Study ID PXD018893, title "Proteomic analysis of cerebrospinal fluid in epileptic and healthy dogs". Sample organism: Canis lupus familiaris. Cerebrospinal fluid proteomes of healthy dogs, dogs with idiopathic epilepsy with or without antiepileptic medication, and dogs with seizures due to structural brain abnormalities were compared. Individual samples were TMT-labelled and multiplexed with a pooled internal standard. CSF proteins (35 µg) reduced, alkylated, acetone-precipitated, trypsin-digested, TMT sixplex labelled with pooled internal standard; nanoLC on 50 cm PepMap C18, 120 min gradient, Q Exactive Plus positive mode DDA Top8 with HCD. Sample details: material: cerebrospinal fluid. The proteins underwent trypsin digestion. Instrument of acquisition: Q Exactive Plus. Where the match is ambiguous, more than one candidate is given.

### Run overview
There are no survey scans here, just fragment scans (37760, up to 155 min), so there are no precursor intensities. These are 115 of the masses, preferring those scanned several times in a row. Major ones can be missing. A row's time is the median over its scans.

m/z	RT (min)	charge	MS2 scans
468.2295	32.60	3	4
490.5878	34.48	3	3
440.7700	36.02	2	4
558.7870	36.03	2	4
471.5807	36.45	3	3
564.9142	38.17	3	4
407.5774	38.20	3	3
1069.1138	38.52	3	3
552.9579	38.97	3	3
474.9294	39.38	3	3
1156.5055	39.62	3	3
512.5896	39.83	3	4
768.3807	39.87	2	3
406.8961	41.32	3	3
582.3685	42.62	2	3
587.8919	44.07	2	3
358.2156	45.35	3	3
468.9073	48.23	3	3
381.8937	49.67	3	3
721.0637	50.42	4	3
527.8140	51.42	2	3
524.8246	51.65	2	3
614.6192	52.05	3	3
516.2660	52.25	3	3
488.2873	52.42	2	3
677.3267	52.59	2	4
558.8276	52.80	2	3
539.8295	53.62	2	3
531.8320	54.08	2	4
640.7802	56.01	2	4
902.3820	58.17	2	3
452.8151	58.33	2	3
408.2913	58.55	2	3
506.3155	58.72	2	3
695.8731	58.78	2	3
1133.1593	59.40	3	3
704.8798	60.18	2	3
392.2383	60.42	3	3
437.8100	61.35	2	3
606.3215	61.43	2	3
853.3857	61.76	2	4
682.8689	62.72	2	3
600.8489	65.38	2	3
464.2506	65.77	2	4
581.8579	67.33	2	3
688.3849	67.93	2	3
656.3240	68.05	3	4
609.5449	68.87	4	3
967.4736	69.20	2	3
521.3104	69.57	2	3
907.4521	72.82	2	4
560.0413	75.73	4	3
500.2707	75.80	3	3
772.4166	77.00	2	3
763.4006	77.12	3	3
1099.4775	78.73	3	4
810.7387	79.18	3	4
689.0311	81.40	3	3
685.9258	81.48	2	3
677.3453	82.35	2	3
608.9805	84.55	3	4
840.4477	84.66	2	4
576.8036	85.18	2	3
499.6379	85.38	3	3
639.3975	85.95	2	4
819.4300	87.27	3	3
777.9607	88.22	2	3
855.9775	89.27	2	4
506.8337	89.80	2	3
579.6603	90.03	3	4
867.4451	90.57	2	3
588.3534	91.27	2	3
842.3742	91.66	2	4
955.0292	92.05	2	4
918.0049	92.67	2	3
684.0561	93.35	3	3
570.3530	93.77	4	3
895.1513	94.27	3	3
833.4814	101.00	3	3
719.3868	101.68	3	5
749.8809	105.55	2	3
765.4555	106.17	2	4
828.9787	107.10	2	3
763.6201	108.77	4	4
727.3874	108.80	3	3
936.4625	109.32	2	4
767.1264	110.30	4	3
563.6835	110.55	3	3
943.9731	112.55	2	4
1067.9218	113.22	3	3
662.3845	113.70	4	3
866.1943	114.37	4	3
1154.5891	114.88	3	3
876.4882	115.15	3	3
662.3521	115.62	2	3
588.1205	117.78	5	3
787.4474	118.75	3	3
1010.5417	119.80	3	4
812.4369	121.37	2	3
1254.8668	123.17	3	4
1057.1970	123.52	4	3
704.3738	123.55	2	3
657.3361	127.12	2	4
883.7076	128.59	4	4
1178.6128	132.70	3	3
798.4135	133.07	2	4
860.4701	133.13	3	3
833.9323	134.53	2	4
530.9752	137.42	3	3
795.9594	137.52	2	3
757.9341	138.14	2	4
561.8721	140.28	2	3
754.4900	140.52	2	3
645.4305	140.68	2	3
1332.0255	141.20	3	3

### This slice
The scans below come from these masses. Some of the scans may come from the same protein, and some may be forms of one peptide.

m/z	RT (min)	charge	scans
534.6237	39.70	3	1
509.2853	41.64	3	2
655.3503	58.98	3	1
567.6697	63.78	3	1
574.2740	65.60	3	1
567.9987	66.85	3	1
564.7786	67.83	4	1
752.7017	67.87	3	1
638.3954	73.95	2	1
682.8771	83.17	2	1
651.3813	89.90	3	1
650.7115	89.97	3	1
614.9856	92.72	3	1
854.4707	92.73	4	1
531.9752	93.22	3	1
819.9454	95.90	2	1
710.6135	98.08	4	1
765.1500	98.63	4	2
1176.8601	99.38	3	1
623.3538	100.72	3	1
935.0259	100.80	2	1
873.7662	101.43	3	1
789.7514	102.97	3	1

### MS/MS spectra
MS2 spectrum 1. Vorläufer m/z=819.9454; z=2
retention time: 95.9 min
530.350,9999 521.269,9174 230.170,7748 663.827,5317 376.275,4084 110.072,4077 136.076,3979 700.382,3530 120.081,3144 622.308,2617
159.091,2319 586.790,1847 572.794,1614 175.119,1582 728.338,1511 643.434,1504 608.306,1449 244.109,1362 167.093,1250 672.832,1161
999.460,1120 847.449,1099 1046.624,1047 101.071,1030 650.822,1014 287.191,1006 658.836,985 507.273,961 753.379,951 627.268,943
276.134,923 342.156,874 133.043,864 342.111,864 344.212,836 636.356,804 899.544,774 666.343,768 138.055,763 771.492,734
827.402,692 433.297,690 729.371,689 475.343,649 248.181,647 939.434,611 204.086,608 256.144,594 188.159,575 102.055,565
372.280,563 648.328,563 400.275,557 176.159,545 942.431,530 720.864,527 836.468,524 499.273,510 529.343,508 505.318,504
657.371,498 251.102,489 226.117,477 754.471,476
Peptide: YSVGWFQQLPGK[+229.1629] (confidence 99%)
Fragment ions: 530.350 y(3), 230.170 whole tag, 376.275 y(1), 136.076 imm Y, 120.081 imm F, 159.091 imm W, 643.434 y(4), 1046.624 y(7), 101.071 imm Q, 899.544 y(6), 771.492 y(5), 433.297 y(2), 251.102 b(2), 754.471 y(5)-NH3

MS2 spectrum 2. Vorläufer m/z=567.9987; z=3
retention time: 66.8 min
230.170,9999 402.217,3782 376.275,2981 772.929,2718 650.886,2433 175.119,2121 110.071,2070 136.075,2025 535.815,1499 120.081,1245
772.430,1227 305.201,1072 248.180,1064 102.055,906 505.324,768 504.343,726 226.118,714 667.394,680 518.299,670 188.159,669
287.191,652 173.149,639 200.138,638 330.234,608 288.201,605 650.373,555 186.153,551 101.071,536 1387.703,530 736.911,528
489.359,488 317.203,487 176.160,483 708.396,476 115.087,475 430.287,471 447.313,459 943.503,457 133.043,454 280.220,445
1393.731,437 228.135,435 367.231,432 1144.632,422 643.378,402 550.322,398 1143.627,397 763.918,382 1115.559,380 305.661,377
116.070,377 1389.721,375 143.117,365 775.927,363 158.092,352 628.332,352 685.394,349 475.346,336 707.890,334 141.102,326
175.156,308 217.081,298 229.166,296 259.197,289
Peptide: [+229.1629]-GN[+0.9840]K[+229.1629]FEYGAK[+229.1629] (confidence 99%)
Fragment ions: 230.170 whole tag, 402.217 b(2), 376.275 y(1), 650.886 y(7)++, 136.075 imm Y, 120.081 imm F, 102.055 imm E, 667.394 y(4), 518.299 b(5)++, 287.191 b(1), 650.373 y(4)-NH3, 708.396 y(8)++, 430.287 y(2)-NH3, 447.313 y(2), 943.503 y(6), 628.332 b(7)++, 259.197 a(1)

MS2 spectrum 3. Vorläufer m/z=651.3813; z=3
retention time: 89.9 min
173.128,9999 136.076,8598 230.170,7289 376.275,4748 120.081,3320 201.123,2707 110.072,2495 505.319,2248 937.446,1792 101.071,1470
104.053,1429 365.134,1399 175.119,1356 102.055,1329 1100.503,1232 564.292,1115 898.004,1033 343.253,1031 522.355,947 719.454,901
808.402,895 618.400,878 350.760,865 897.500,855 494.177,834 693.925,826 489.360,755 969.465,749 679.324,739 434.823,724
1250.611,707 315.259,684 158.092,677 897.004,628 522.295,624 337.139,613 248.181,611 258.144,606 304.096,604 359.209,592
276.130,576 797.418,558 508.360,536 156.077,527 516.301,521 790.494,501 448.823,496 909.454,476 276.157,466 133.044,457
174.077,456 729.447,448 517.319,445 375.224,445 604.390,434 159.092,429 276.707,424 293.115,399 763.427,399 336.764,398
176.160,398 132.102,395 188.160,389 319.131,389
Peptide: [+229.1629]-IK[+229.1629]PVFIDDANFGR with an M+2 precursor (confidence 85%)
Fragment ions: 230.170 whole tag, 120.081 imm F, 175.119 y(1), 564.292 y(5), 343.253 b(1), 522.355 b(5)++, 350.760 b(2)++, 693.925 b(8)++, 679.324 y(6), 1250.611 y(11), 315.259 a(1), 158.092 y(1)-NH3, 448.823 b(4)++, 729.447 b(9)++

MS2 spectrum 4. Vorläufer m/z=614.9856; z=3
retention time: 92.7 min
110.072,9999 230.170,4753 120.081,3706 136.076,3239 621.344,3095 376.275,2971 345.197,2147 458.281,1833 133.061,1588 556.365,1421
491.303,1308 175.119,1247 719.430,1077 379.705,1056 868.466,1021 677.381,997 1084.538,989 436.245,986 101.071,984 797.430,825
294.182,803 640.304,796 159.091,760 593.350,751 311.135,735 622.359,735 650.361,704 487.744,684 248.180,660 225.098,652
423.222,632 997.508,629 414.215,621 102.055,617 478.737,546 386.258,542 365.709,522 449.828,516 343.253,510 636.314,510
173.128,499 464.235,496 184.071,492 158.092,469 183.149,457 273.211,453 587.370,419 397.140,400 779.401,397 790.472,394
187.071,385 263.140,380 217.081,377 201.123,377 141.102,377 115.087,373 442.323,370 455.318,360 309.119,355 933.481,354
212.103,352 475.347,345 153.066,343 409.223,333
Peptide: no peptide assigned

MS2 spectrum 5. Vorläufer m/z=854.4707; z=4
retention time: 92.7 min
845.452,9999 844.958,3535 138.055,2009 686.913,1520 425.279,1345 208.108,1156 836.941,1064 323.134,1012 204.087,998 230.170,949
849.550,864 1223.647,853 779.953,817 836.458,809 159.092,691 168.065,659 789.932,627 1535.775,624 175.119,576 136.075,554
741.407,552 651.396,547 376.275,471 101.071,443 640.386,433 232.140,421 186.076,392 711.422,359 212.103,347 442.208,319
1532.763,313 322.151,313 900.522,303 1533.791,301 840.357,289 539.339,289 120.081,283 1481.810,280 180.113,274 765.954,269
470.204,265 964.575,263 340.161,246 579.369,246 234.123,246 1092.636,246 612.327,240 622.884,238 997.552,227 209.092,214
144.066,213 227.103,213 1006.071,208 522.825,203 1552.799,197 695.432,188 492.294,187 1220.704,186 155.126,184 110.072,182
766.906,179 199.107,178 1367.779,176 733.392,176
Peptide: [+229.1629]-K[+229.1629]ETQVLSGAWLQQTYPEGTQATYK[+229.1629] (confidence 99%)
Fragment ions: 686.913 b(9)++, 230.170 whole tag, 1223.647 y(9), 779.953 b(10)++, 159.092 imm W, 136.075 imm Y, 651.396 b(8)++, 376.275 y(1), 101.071 imm Q, 640.386 y(3), 711.422 y(4), 900.522 b(12)++, 539.339 y(2), 579.369 b(6)++, 612.327 y(9)++, 622.884 b(7)++, 997.552 y(7), 1006.071 b(14)-H2O++, 522.825 b(5)++

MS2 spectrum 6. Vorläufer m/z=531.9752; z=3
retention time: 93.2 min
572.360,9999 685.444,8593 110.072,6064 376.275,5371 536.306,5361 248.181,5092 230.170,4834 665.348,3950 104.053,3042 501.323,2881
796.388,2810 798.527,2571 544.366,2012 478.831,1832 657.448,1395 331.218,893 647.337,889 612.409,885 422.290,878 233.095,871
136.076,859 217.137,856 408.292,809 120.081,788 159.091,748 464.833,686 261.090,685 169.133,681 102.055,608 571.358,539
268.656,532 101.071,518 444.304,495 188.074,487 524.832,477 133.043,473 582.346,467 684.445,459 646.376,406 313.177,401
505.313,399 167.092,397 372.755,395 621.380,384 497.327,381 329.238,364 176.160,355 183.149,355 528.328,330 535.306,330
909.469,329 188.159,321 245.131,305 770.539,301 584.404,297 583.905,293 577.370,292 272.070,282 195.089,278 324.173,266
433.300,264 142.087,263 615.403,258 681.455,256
Peptide: [+229.1629]-TLGAIIMEC[+57.0215]K[+229.1629] (confidence 99%)
Fragment ions: 572.360 b(4), 685.444 b(5), 376.275 y(1), 536.306 y(2), 230.170 whole tag, 665.348 y(3), 104.053 imm M, 501.323 b(3), 796.388 y(4), 798.527 b(6), 544.366 a(4), 657.448 a(5), 331.218 b(1), 647.337 y(3)-H2O, 233.095 internal-ME-CO, 217.137 internal-IM-CO, 261.090 internal-ME, 102.055 imm E, 268.656 y(2)++, 444.304 b(2), 133.043 imm C(cam), 909.469 y(5), 245.131 internal-IM, 770.539 a(6), 324.173 y(3)-H2O++

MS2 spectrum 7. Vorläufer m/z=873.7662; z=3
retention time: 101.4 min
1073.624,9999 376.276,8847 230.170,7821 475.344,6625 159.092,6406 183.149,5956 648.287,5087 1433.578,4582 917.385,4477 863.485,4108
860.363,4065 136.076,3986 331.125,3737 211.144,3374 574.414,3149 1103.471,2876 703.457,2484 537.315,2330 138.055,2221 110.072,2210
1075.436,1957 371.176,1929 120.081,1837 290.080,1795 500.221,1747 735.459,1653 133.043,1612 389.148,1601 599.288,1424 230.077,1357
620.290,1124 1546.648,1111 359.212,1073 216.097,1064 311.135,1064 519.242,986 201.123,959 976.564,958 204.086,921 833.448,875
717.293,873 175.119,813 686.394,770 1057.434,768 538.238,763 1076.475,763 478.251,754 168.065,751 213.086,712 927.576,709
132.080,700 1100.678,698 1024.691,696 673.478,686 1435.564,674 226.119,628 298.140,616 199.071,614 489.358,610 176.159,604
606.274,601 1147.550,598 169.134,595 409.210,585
Peptide: [+229.1629]-EC[+57.0215]EPDGWTNDIPIC[+57.0215]EVVK[+229.1629] (confidence 99%)
Fragment ions: 1073.624 y(7), 376.276 y(1), 230.170 whole tag, 475.344 y(2), 159.092 imm W, 183.149 internal-IP-CO, 648.287 b(3), 1433.578 b(10), 917.385 b(6), 863.485 y(5), 860.363 b(5), 331.125 internal-TND, 211.144 internal-IP, 574.414 y(3), 1103.471 b(7), 703.457 y(4), 537.315 y(7)++, 371.176 internal-PIC[+57.0215], 290.080 internal-C[+57.0215]E, 500.221 internal-PIC[+57.0215]E, 133.043 imm C(cam), 389.148 internal-C[+57.0215]EV, 599.288 internal-PIC[+57.0215]EV, 230.077 internal-ND, 620.290 a(3), 1546.648 b(11), 359.212 b(1), 216.097 internal-TN, 519.242 b(2), 976.564 y(6), 213.086 internal-PD

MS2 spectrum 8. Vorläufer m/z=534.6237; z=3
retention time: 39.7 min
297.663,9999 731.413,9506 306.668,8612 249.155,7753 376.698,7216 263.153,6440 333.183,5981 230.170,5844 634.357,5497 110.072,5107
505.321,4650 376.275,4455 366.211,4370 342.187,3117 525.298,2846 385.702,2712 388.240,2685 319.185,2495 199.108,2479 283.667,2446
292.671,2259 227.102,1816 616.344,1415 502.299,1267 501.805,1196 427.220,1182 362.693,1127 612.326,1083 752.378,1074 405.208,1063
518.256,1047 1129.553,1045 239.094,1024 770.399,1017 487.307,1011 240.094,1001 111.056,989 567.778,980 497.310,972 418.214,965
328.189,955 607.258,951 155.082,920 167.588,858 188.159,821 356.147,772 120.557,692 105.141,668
Peptide: [+42.0106]-QALNTLSTPEEK[+229.1629] (confidence 80%)
Fragment ions: 731.413 y(4), 230.170 whole tag, 634.357 y(3), 505.321 y(2), 376.275 y(1), 366.211 y(4)++, 616.344 y(3)-H2O, 770.399 b(7), 487.307 y(2)-H2O, 356.147 internal-PEE

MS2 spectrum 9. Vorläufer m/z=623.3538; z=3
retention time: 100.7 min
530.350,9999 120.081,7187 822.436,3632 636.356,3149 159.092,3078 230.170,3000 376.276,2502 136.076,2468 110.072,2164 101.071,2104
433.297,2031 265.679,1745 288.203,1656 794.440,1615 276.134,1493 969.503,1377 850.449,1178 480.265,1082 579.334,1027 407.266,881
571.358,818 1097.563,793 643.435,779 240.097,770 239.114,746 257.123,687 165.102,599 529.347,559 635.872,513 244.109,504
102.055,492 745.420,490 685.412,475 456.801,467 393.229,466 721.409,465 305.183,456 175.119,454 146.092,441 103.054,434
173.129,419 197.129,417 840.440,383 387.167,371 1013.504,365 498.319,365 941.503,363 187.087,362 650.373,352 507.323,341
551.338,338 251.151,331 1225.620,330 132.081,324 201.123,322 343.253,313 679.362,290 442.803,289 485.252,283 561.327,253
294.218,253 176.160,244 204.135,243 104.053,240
Relative to scan 1, the neutral mass is about 229.16 Da heavier. Recurring here: that scan's y(1), y(2), y(3) and y(4). Shifted by that mass: scan 1's b(2) to 480.265.
Peptide: [+229.1629]-YSVGWFQQLPGK[+229.1629] (confidence 99%)
Fragment ions: 530.350 y(3), 120.081 imm F, 822.436 b(5), 636.356 b(4), 159.092 imm W, 230.170 whole tag, 376.276 y(1), 136.076 imm Y, 101.071 imm Q, 433.297 y(2), 265.679 y(3)++, 794.440 a(5), 276.134 internal-FQ, 969.503 b(6), 480.265 b(2), 579.334 b(3), 1097.563 b(7), 643.435 y(4), 257.123 internal-QQ, 244.109 internal-GW, 941.503 a(6), 551.338 a(3), 1225.620 b(8), 561.327 b(3)-H2O

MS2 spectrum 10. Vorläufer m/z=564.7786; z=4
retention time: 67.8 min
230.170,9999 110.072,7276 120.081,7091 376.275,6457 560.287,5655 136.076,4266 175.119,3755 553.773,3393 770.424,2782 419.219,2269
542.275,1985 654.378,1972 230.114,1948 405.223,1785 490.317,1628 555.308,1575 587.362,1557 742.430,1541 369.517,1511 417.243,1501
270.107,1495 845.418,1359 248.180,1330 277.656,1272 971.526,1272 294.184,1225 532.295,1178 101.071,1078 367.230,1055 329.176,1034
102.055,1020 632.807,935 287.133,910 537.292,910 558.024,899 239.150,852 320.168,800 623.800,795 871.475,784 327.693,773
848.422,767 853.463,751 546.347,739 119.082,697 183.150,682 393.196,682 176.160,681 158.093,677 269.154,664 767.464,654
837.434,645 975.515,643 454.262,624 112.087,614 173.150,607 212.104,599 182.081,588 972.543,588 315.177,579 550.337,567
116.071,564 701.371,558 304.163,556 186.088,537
Peptide: [+229.1629]-RPC[+57.0215]GHPGDASFGSFHLER (confidence 99%)
Fragment ions: 230.170 whole tag, 110.072 imm H, 120.081 imm F, 175.119 y(1), 553.773 b(8)++, 419.219 b(5)++, 369.517 b(8)+++, 417.243 y(3), 270.107 internal-PGD, 845.418 y(7), 277.656 y(4)++, 102.055 imm E, 632.807 b(10)++, 287.133 y(2)-NH3, 623.800 b(10)-H2O++, 393.196 b(9)+++, 158.093 y(1)-NH3, 837.434 b(5), 112.087 imm R-NH3, 701.371 y(5), 304.163 y(2)

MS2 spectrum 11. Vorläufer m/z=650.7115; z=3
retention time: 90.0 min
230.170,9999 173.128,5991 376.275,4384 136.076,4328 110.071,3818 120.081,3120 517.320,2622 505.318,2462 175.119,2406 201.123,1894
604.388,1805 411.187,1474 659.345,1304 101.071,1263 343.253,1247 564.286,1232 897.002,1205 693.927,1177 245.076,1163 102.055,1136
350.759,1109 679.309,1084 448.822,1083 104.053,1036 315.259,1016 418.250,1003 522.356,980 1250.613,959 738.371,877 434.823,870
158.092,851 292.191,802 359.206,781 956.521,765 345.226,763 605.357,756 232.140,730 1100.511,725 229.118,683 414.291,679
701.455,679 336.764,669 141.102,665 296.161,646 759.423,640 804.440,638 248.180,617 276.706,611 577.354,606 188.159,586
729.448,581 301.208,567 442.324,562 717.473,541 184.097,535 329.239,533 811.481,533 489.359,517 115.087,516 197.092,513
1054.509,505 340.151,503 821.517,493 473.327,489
Peptide: [+229.1629]-IK[+229.1629]PVFIDDANFGR (confidence 99%)
Fragment ions: 230.170 whole tag, 120.081 imm F, 175.119 y(1), 343.253 b(1), 564.286 y(5), 693.927 b(8)++, 350.759 b(2)++, 679.309 y(6), 448.822 b(4)++, 315.259 a(1), 522.356 b(5)++, 1250.613 y(11), 158.092 y(1)-NH3, 232.140 y(2), 701.455 internal-K[+229.1629]PVF, 804.440 y(12)++, 729.448 b(9)++, 1054.509 y(9)

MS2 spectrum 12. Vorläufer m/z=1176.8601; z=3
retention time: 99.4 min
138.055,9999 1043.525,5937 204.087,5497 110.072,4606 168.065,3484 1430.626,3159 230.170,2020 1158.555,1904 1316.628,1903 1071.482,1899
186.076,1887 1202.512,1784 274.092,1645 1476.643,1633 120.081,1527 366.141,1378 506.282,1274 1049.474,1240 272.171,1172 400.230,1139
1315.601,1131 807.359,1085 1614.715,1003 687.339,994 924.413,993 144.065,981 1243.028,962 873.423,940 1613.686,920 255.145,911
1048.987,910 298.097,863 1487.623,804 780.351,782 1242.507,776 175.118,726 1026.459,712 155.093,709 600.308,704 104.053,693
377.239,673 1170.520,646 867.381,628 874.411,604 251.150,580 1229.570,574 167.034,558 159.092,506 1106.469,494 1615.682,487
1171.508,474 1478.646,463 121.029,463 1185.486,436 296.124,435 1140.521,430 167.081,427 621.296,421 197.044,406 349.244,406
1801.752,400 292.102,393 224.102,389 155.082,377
Peptide: [+229.1629]-FEC[+57.0215]NSGFMLDGPSEIHC[+57.0215]SAN[+0.9840]GIWSAEQPR with an M+2 precursor (confidence 90%)
Fragment ions: 1043.525 y(9), 110.072 imm H, 1430.626 b(10), 230.170 whole tag, 1158.555 y(10), 1316.628 y(12), 1071.482 b(7), 1202.512 b(8), 1476.643 y(13), 120.081 imm F, 506.282 b(2), 272.171 y(2), 400.230 y(3), 1315.601 b(9), 807.359 y(14)++, 687.339 y(6), 924.413 b(6), 873.423 y(7), 1613.686 y(14), 255.145 y(2)-NH3, 1048.987 y(19)++, 298.097 internal-HC[+57.0215], 1487.623 b(11), 780.351 b(4), 1242.507 b(20)++, 175.118 y(1), 600.308 y(5), 104.053 imm M, 377.239 b(1), 1170.520 precursor-NH3+++, 867.381 b(5), 251.150 internal-IH, 1229.570 y(11), 159.092 imm W, 1106.469 y(20)++, 1185.486 b(8)-NH3, 1140.521 y(10)-H2O, 349.244 a(1), 155.082 internal-GP

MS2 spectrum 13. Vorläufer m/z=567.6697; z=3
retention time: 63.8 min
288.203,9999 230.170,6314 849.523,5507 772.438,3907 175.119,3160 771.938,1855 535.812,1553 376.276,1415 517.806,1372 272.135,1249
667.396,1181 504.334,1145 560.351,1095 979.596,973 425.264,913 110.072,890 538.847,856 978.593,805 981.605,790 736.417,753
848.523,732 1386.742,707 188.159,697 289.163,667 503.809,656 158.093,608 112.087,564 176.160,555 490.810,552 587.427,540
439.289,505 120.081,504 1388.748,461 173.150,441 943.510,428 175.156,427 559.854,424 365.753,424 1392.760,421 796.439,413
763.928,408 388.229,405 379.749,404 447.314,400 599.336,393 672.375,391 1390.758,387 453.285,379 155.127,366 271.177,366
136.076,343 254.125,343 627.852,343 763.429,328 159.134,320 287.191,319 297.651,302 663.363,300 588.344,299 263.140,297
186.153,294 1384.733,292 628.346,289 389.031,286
Relative to scan 2, this peptide measures about 0.99 Da lighter. The peaks in common include that scan's b(1), y(1), y(2), y(4) and y(6). Shifted by that mass, divided by the ion's charge: that scan's b(5)++ to 517.806, b(7)++ to 627.852.
Peptide: [+229.1629]-GNK[+229.1629]FEYGAK[+229.1629] (confidence 90%)
Fragment ions: 230.170 whole tag, 376.276 y(1), 517.806 b(5)++, 667.396 y(4), 504.334 y(3), 120.081 imm F, 943.510 y(6), 796.439 y(5), 379.749 b(3)++, 447.314 y(2), 599.336 b(6)++, 453.285 b(4)++, 136.076 imm Y, 627.852 b(7)++, 287.191 b(1), 663.363 b(8)++

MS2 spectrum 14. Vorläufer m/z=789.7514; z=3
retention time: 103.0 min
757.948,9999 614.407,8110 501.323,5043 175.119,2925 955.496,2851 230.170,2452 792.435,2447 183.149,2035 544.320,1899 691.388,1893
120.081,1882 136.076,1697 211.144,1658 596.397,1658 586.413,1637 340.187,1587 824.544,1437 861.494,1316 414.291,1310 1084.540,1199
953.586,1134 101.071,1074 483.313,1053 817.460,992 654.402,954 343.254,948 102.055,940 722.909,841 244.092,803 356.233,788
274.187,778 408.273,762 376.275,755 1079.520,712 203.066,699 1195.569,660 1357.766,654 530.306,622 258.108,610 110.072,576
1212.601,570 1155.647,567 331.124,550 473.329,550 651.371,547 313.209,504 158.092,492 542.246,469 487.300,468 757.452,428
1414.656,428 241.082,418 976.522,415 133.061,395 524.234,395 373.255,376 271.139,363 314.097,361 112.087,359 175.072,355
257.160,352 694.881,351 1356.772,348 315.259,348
Peptide: [+229.1629]-LASIPLESDQEYTFGNVVR (confidence 99%)
Fragment ions: 614.407 b(4), 501.323 b(3), 175.119 y(1), 955.496 y(8), 230.170 whole tag, 792.435 y(7), 183.149 internal-IP-CO, 544.320 y(5), 691.388 y(6), 120.081 imm F, 136.076 imm Y, 211.144 internal-IP, 596.397 b(4)-H2O, 586.413 a(4), 340.187 internal-PLE, 824.544 b(6), 414.291 b(2), 1084.540 y(9), 953.586 b(7), 101.071 imm Q, 483.313 b(3)-H2O, 343.254 b(1), 102.055 imm E, 244.092 internal-DQ, 356.233 y(3)-NH3, 274.187 y(2), 203.066 internal-SD, 1195.569 y(10)-NH3, 258.108 internal-QE, 1212.601 y(10), 1155.647 b(9), 331.124 internal-SDQ, 473.329 a(3), 158.092 y(1)-NH3, 542.246 internal-PLESD, 487.300 y(4), 1414.656 y(12), 373.255 y(3), 271.139 internal-GNV, 112.087 imm R-NH3, 175.072 internal-SD-CO, 257.160 y(2)-NH3, 315.259 a(1)

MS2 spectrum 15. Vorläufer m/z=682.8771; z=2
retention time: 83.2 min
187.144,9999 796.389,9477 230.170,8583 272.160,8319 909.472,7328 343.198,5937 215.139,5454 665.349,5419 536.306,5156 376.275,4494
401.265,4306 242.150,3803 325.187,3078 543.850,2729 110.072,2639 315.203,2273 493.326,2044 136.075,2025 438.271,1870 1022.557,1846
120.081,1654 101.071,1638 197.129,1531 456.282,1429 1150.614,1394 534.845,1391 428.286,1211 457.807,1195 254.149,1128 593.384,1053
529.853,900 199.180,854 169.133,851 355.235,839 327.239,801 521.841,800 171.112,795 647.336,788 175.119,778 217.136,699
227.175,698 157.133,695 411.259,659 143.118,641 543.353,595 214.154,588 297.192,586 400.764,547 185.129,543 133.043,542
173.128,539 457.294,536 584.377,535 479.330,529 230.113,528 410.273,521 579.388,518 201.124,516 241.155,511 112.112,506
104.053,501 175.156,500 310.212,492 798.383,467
Against scan 6, this peptide measures about 229.16 Da lighter. Recurring here: that scan's y(1), y(2), y(3), y(4) and y(5). Shifted by that mass: scan 6's b(2) to 215.139, b(3) to 272.160, b(4) to 343.198, b(5) to 456.282.
Peptide: TLGAIIMEC[+57.0215]K[+229.1629] (confidence 99%)
Fragment ions: 187.144 a(2), 796.389 y(4), 230.170 whole tag, 272.160 b(3), 909.472 y(5), 343.198 b(4), 215.139 b(2), 665.349 y(3), 536.306 y(2), 376.275 y(1), 242.150 internal-LGA, 325.187 b(4)-H2O, 315.203 a(4), 438.271 b(5)-H2O, 1022.557 y(6), 197.129 b(2)-H2O, 456.282 b(5), 1150.614 y(8), 428.286 a(5), 254.149 b(3)-H2O, 199.180 internal-II-CO, 355.235 internal-LGAI, 171.112 internal-LG, 647.336 y(3)-H2O, 227.175 internal-II, 157.133 internal-AI-CO, 143.118 internal-LG-CO, 185.129 internal-AI, 133.043 imm C(cam), 104.053 imm M

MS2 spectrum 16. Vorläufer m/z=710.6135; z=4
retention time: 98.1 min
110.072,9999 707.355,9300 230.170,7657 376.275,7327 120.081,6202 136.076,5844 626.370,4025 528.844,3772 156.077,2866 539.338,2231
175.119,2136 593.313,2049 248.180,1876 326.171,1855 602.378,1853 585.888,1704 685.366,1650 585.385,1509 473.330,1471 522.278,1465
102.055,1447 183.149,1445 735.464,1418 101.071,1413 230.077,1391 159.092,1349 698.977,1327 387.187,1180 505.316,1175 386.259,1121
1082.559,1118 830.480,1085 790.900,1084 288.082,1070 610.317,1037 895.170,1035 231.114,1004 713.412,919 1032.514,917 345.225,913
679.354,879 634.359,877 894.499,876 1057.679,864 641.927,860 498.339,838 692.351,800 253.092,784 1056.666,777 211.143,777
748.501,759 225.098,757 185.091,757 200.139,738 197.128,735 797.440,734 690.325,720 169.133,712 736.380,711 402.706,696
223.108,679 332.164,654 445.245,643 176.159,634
Peptide: [+229.1629]-YEANPLDNIVFDHNDNISYK[+229.1629] (confidence 99%)
Fragment ions: 110.072 imm H, 707.355 b(4), 230.170 whole tag, 376.275 y(1), 120.081 imm F, 136.076 imm Y, 626.370 y(3), 539.338 y(2), 593.313 b(3), 326.171 internal-PLD, 522.278 b(2), 102.055 imm E, 183.149 internal-PL-CO, 230.077 internal-DN, 1082.559 y(7), 790.900 y(11)++, 610.317 y(8)++, 1032.514 b(7), 679.354 y(15)+++, 253.092 internal-DH, 211.143 internal-PL, 225.098 internal-DH-CO, 690.325 b(4)-NH3

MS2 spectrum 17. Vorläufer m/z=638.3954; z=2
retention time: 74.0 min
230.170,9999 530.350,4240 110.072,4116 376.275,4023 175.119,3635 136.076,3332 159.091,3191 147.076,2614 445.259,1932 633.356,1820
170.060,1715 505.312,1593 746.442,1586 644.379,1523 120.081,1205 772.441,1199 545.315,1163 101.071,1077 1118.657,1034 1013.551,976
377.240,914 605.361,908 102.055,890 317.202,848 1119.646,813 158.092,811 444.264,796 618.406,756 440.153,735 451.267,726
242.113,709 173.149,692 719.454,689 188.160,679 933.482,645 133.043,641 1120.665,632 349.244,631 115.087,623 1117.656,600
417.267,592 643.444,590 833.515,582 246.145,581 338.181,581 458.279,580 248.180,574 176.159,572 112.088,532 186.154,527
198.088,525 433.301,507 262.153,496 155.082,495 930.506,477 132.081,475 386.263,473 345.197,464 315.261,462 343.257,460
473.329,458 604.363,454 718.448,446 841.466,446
Compared with scan 1, this peptide measures about 363.10 Da lighter. Recurring here: that scan's y(1), y(2), y(3) and y(4).
Peptide: [+229.1629]-FQQLPGK[+229.1629] (confidence 95%)
Fragment ions: 230.170 whole tag, 530.350 y(3), 376.275 y(1), 633.356 b(3), 746.442 b(4), 120.081 imm F, 101.071 imm Q, 377.240 b(1), 605.361 a(3), 349.244 a(1), 643.444 y(4), 433.301 y(2), 718.448 a(4)

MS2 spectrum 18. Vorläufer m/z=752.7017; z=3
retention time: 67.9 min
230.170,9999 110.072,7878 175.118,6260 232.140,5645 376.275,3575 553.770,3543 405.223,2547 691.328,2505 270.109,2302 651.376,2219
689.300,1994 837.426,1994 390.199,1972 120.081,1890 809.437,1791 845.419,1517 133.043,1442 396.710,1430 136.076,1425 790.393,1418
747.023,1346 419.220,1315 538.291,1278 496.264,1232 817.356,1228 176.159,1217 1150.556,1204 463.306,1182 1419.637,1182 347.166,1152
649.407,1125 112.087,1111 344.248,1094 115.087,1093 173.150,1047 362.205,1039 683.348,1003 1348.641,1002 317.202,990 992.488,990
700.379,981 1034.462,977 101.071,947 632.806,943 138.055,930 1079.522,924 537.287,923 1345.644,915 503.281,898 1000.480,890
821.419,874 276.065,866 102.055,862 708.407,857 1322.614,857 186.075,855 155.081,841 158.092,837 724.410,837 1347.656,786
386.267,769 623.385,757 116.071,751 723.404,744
Same neutral mass as scan 10, in a different charge state and at about the same time. Recurring here: scan 10's b(5), b(5)++, b(8)++, b(10)++, y(1) and y(7).
Peptide: [+229.1629]-RPC[+57.0215]GHPGDASFGSFHLER (confidence 99%)
Fragment ions: 230.170 whole tag, 110.072 imm H, 175.118 y(1), 553.770 b(8)++, 270.109 internal-PGD, 837.426 b(5), 120.081 imm F, 809.437 a(5), 845.419 y(7), 133.043 imm C(cam), 747.023 precursor-NH3+++, 419.220 b(5)++, 496.264 b(7)++, 1150.556 y(10), 1419.637 y(13), 112.087 imm R-NH3, 683.348 b(4)-NH3, 992.488 y(8), 700.379 b(4), 632.806 b(10)++, 1079.522 y(9), 537.287 y(4)-NH3, 102.055 imm E, 1322.614 y(12), 158.092 y(1)-NH3, 386.267 b(1)

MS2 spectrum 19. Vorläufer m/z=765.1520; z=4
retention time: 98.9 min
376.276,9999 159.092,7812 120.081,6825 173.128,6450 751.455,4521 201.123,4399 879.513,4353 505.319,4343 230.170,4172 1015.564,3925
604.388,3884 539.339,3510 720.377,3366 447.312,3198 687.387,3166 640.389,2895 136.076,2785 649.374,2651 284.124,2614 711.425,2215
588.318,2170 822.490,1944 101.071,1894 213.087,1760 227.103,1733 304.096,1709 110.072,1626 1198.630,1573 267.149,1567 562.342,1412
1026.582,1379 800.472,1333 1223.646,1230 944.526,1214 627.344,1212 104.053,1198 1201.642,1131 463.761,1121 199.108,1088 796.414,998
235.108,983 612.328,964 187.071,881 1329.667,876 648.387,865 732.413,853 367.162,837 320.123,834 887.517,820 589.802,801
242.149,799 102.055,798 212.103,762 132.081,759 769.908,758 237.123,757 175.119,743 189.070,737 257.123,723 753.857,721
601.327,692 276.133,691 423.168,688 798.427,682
Against scan 5, this peptide measures about 357.27 Da lighter. Recurring here: that scan's y(1), y(2), y(3), y(4), y(9) and y(9)++.
Peptide: [+229.1629]-ETQVLSGAWLQQTYPEGTQATYK[+229.1629] (confidence 99%)
Fragment ions: 376.276 y(1), 159.092 imm W, 230.170 whole tag, 1015.564 b(8), 539.339 y(2), 687.387 b(4), 640.389 y(3), 136.076 imm Y, 284.124 internal-PEG, 711.425 y(4), 588.318 b(3), 101.071 imm Q, 800.472 b(5), 1223.646 y(9), 944.526 b(7), 1201.642 b(9), 612.328 y(9)++, 102.055 imm E

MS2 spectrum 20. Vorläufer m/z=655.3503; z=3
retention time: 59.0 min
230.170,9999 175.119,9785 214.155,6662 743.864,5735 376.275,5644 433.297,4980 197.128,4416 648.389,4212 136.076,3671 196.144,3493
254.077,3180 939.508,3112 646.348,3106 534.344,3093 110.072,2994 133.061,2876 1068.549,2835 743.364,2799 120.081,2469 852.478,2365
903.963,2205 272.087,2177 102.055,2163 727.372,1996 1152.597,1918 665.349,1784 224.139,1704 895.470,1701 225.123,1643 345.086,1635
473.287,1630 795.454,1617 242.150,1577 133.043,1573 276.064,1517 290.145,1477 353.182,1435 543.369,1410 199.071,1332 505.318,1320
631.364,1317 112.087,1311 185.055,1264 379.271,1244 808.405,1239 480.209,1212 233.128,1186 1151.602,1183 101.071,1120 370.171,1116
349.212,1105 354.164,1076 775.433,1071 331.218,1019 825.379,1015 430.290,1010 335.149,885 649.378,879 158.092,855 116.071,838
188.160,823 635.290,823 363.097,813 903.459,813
Peptide: [+229.1629]-TVIYSSSNRPSGVPDR (confidence 90%)
Fragment ions: 230.170 whole tag, 175.119 y(1), 136.076 imm Y, 727.372 y(7), 895.470 b(15)++, 290.145 y(2), 543.369 b(3), 112.087 imm R-NH3, 808.405 y(15)-H2O++, 370.171 y(3)-NH3, 331.218 b(1), 430.290 b(2), 158.092 y(1)-NH3

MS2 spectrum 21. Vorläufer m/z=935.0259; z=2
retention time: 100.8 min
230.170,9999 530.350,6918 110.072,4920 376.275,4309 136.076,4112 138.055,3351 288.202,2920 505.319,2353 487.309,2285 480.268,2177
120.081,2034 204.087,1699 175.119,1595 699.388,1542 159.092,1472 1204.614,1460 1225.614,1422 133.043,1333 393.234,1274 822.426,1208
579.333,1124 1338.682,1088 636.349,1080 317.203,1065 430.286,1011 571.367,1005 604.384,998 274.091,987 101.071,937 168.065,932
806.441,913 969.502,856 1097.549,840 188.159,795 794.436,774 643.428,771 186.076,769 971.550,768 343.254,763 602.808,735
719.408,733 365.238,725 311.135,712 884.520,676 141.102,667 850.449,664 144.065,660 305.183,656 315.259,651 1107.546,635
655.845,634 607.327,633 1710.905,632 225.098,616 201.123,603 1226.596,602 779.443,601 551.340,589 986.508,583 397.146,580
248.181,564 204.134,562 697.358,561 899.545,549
Peptide: [+229.1629]-YSVGWFQQLPGK[+229.1629] with an M+1 precursor (confidence 99%)
Fragment ions: 230.170 whole tag, 530.350 y(3), 376.275 y(1), 136.076 imm Y, 480.268 b(2), 120.081 imm F, 159.092 imm W, 1225.614 b(8), 393.234 b(1), 822.426 b(5), 579.333 b(3), 1338.682 b(9), 636.349 b(4), 101.071 imm Q, 969.502 b(6), 1097.549 b(7), 794.436 a(5), 643.428 y(4), 365.238 a(1), 551.340 a(3), 899.545 y(6)

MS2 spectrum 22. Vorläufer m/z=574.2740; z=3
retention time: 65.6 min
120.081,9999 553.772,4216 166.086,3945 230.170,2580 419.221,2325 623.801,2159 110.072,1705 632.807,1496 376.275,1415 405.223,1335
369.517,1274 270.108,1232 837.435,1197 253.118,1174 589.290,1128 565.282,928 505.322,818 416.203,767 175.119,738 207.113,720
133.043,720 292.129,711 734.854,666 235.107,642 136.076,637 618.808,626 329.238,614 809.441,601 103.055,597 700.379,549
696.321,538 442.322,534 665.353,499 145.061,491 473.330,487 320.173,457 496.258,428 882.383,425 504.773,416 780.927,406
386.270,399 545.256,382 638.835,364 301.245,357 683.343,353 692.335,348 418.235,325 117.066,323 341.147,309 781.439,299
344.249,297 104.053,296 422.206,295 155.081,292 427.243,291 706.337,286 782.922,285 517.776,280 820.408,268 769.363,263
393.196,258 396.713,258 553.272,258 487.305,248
Relative to scan 18, this peptide measures about 535.28 Da lighter. Recurring here: that scan's b(1), b(4), b(5), b(5)++, b(7)++, b(8)++ and b(10)++.
Peptide: [+229.1629]-RPC[+57.0215]GHPGDASFGSF (confidence 99%)
Fragment ions: 120.081 imm F, 553.772 b(8)++, 166.086 y(1), 230.170 whole tag, 419.221 b(5)++, 623.801 b(10)-H2O++, 110.072 imm H, 632.807 b(10)++, 270.108 internal-PGD, 837.435 b(5), 253.118 y(2), 589.290 b(9)++, 133.043 imm C(cam), 292.129 y(3)-H2O, 734.854 b(12)++, 235.107 y(2)-H2O, 809.441 a(5), 700.379 b(4), 145.061 internal-GS, 496.258 b(7)++, 386.270 b(1), 545.256 b(8)-NH3++, 683.343 b(4)-NH3, 117.066 internal-GS-CO, 341.147 internal-PGDA, 155.081 internal-PG, 706.337 b(11)++, 820.408 b(5)-NH3, 769.363 b(13)-H2O++

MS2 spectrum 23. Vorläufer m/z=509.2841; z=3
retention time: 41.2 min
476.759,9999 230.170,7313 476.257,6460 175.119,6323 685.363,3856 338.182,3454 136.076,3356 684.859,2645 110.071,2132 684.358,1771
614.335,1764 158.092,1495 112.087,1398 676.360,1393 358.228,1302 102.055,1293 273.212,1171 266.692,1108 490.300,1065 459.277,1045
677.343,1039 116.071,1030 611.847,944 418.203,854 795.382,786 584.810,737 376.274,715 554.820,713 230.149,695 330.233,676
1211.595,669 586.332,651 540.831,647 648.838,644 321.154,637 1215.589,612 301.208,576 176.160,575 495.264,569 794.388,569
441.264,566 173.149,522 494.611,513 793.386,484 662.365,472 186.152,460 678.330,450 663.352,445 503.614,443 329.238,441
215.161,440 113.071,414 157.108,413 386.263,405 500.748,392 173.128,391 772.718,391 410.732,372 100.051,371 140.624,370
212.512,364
Peptide: [+229.1629]-QTYK[+229.1629]ENER (confidence 80%)
Fragment ions: 230.170 whole tag, 175.119 y(1), 136.076 imm Y, 158.092 y(1)-NH3, 112.087 imm R-NH3, 676.360 b(7)++, 358.228 b(1), 102.055 imm E, 490.300 b(4)++, 459.277 b(2), 611.847 b(6)++, 418.203 y(3), 584.810 y(7)++, 554.820 b(5)++, 330.233 a(1), 441.264 b(2)-H2O, 503.614 precursor-NH3+++, 157.108 y(1)-H2O

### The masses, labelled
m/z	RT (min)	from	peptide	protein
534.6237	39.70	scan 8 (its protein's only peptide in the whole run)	[+42.0106]-QALNTLSTPEEK[+229.1629] (uncertain)	RRM domain-containing protein (A0A8I3PKE8), if the peptide is right (rests on one peptide)
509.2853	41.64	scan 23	[+229.1629]-QTYK[+229.1629]ENER (uncertain)	CFH, if the peptide is right
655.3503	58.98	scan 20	[+229.1629]-TVIYSSSNRPSGVPDR	Ig-like domain-containing protein (A0A8C0TT50)
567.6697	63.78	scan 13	[+229.1629]-GNK[+229.1629]FEYGAK[+229.1629]	CFH
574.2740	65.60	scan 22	[+229.1629]-RPC[+57.0215]GHPGDASFGSF	CFH
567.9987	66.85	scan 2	[+229.1629]-GN[+0.9840]K[+229.1629]FEYGAK[+229.1629]	CFH
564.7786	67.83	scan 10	[+229.1629]-RPC[+57.0215]GHPGDASFGSFHLER	CFH
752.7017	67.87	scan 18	[+229.1629]-RPC[+57.0215]GHPGDASFGSFHLER	CFH
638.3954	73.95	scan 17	[+229.1629]-FQQLPGK[+229.1629]	Ig-like domain-containing protein (A0A8C0TT50)
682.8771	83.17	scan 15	TLGAIIMEC[+57.0215]K[+229.1629]	CFH
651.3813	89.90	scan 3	[+229.1629]-IK[+229.1629]PVFIDDANFGR with an M+2 precursor	CACNA2D1
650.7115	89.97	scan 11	[+229.1629]-IK[+229.1629]PVFIDDANFGR	CACNA2D1
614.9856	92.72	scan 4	unassigned	-
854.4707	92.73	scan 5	[+229.1629]-K[+229.1629]ETQVLSGAWLQQTYPEGTQATYK[+229.1629]	CFH
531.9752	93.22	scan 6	[+229.1629]-TLGAIIMEC[+57.0215]K[+229.1629]	CFH
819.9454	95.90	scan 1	YSVGWFQQLPGK[+229.1629]	Ig-like domain-containing protein (A0A8C0TT50)
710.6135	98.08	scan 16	[+229.1629]-YEANPLDNIVFDHNDNISYK[+229.1629]	a variant or close relative of CFH
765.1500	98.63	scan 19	[+229.1629]-ETQVLSGAWLQQTYPEGTQATYK[+229.1629]	CFH
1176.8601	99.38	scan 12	[+229.1629]-FEC[+57.0215]NSGFMLDGPSEIHC[+57.0215]SAN[+0.9840]GIWSAEQPR with an M+2 precursor	CFH
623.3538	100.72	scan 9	[+229.1629]-YSVGWFQQLPGK[+229.1629]	Ig-like domain-containing protein (A0A8C0TT50)
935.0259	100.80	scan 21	[+229.1629]-YSVGWFQQLPGK[+229.1629] with an M+1 precursor	Ig-like domain-containing protein (A0A8C0TT50)
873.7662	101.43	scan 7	[+229.1629]-EC[+57.0215]EPDGWTNDIPIC[+57.0215]EVVK[+229.1629]	CFH
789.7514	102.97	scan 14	[+229.1629]-LASIPLESDQEYTFGNVVR	CFH

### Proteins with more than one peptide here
- Scans 1, 9, 17, 20 and 21: 3 peptides of Ig-like domain-containing protein (A0A8C0TT50). These scans cover residues 48-59 and 63-78 of its 121 residues.
- Scans 2, 5, 6, 7, 10, 12, 13, 14, 15, 16, 18, 19 and 22: 10 peptides of Complement factor H (CFH, A0A8C0S2A6) or of its close relatives. Scan 23 may belong here too.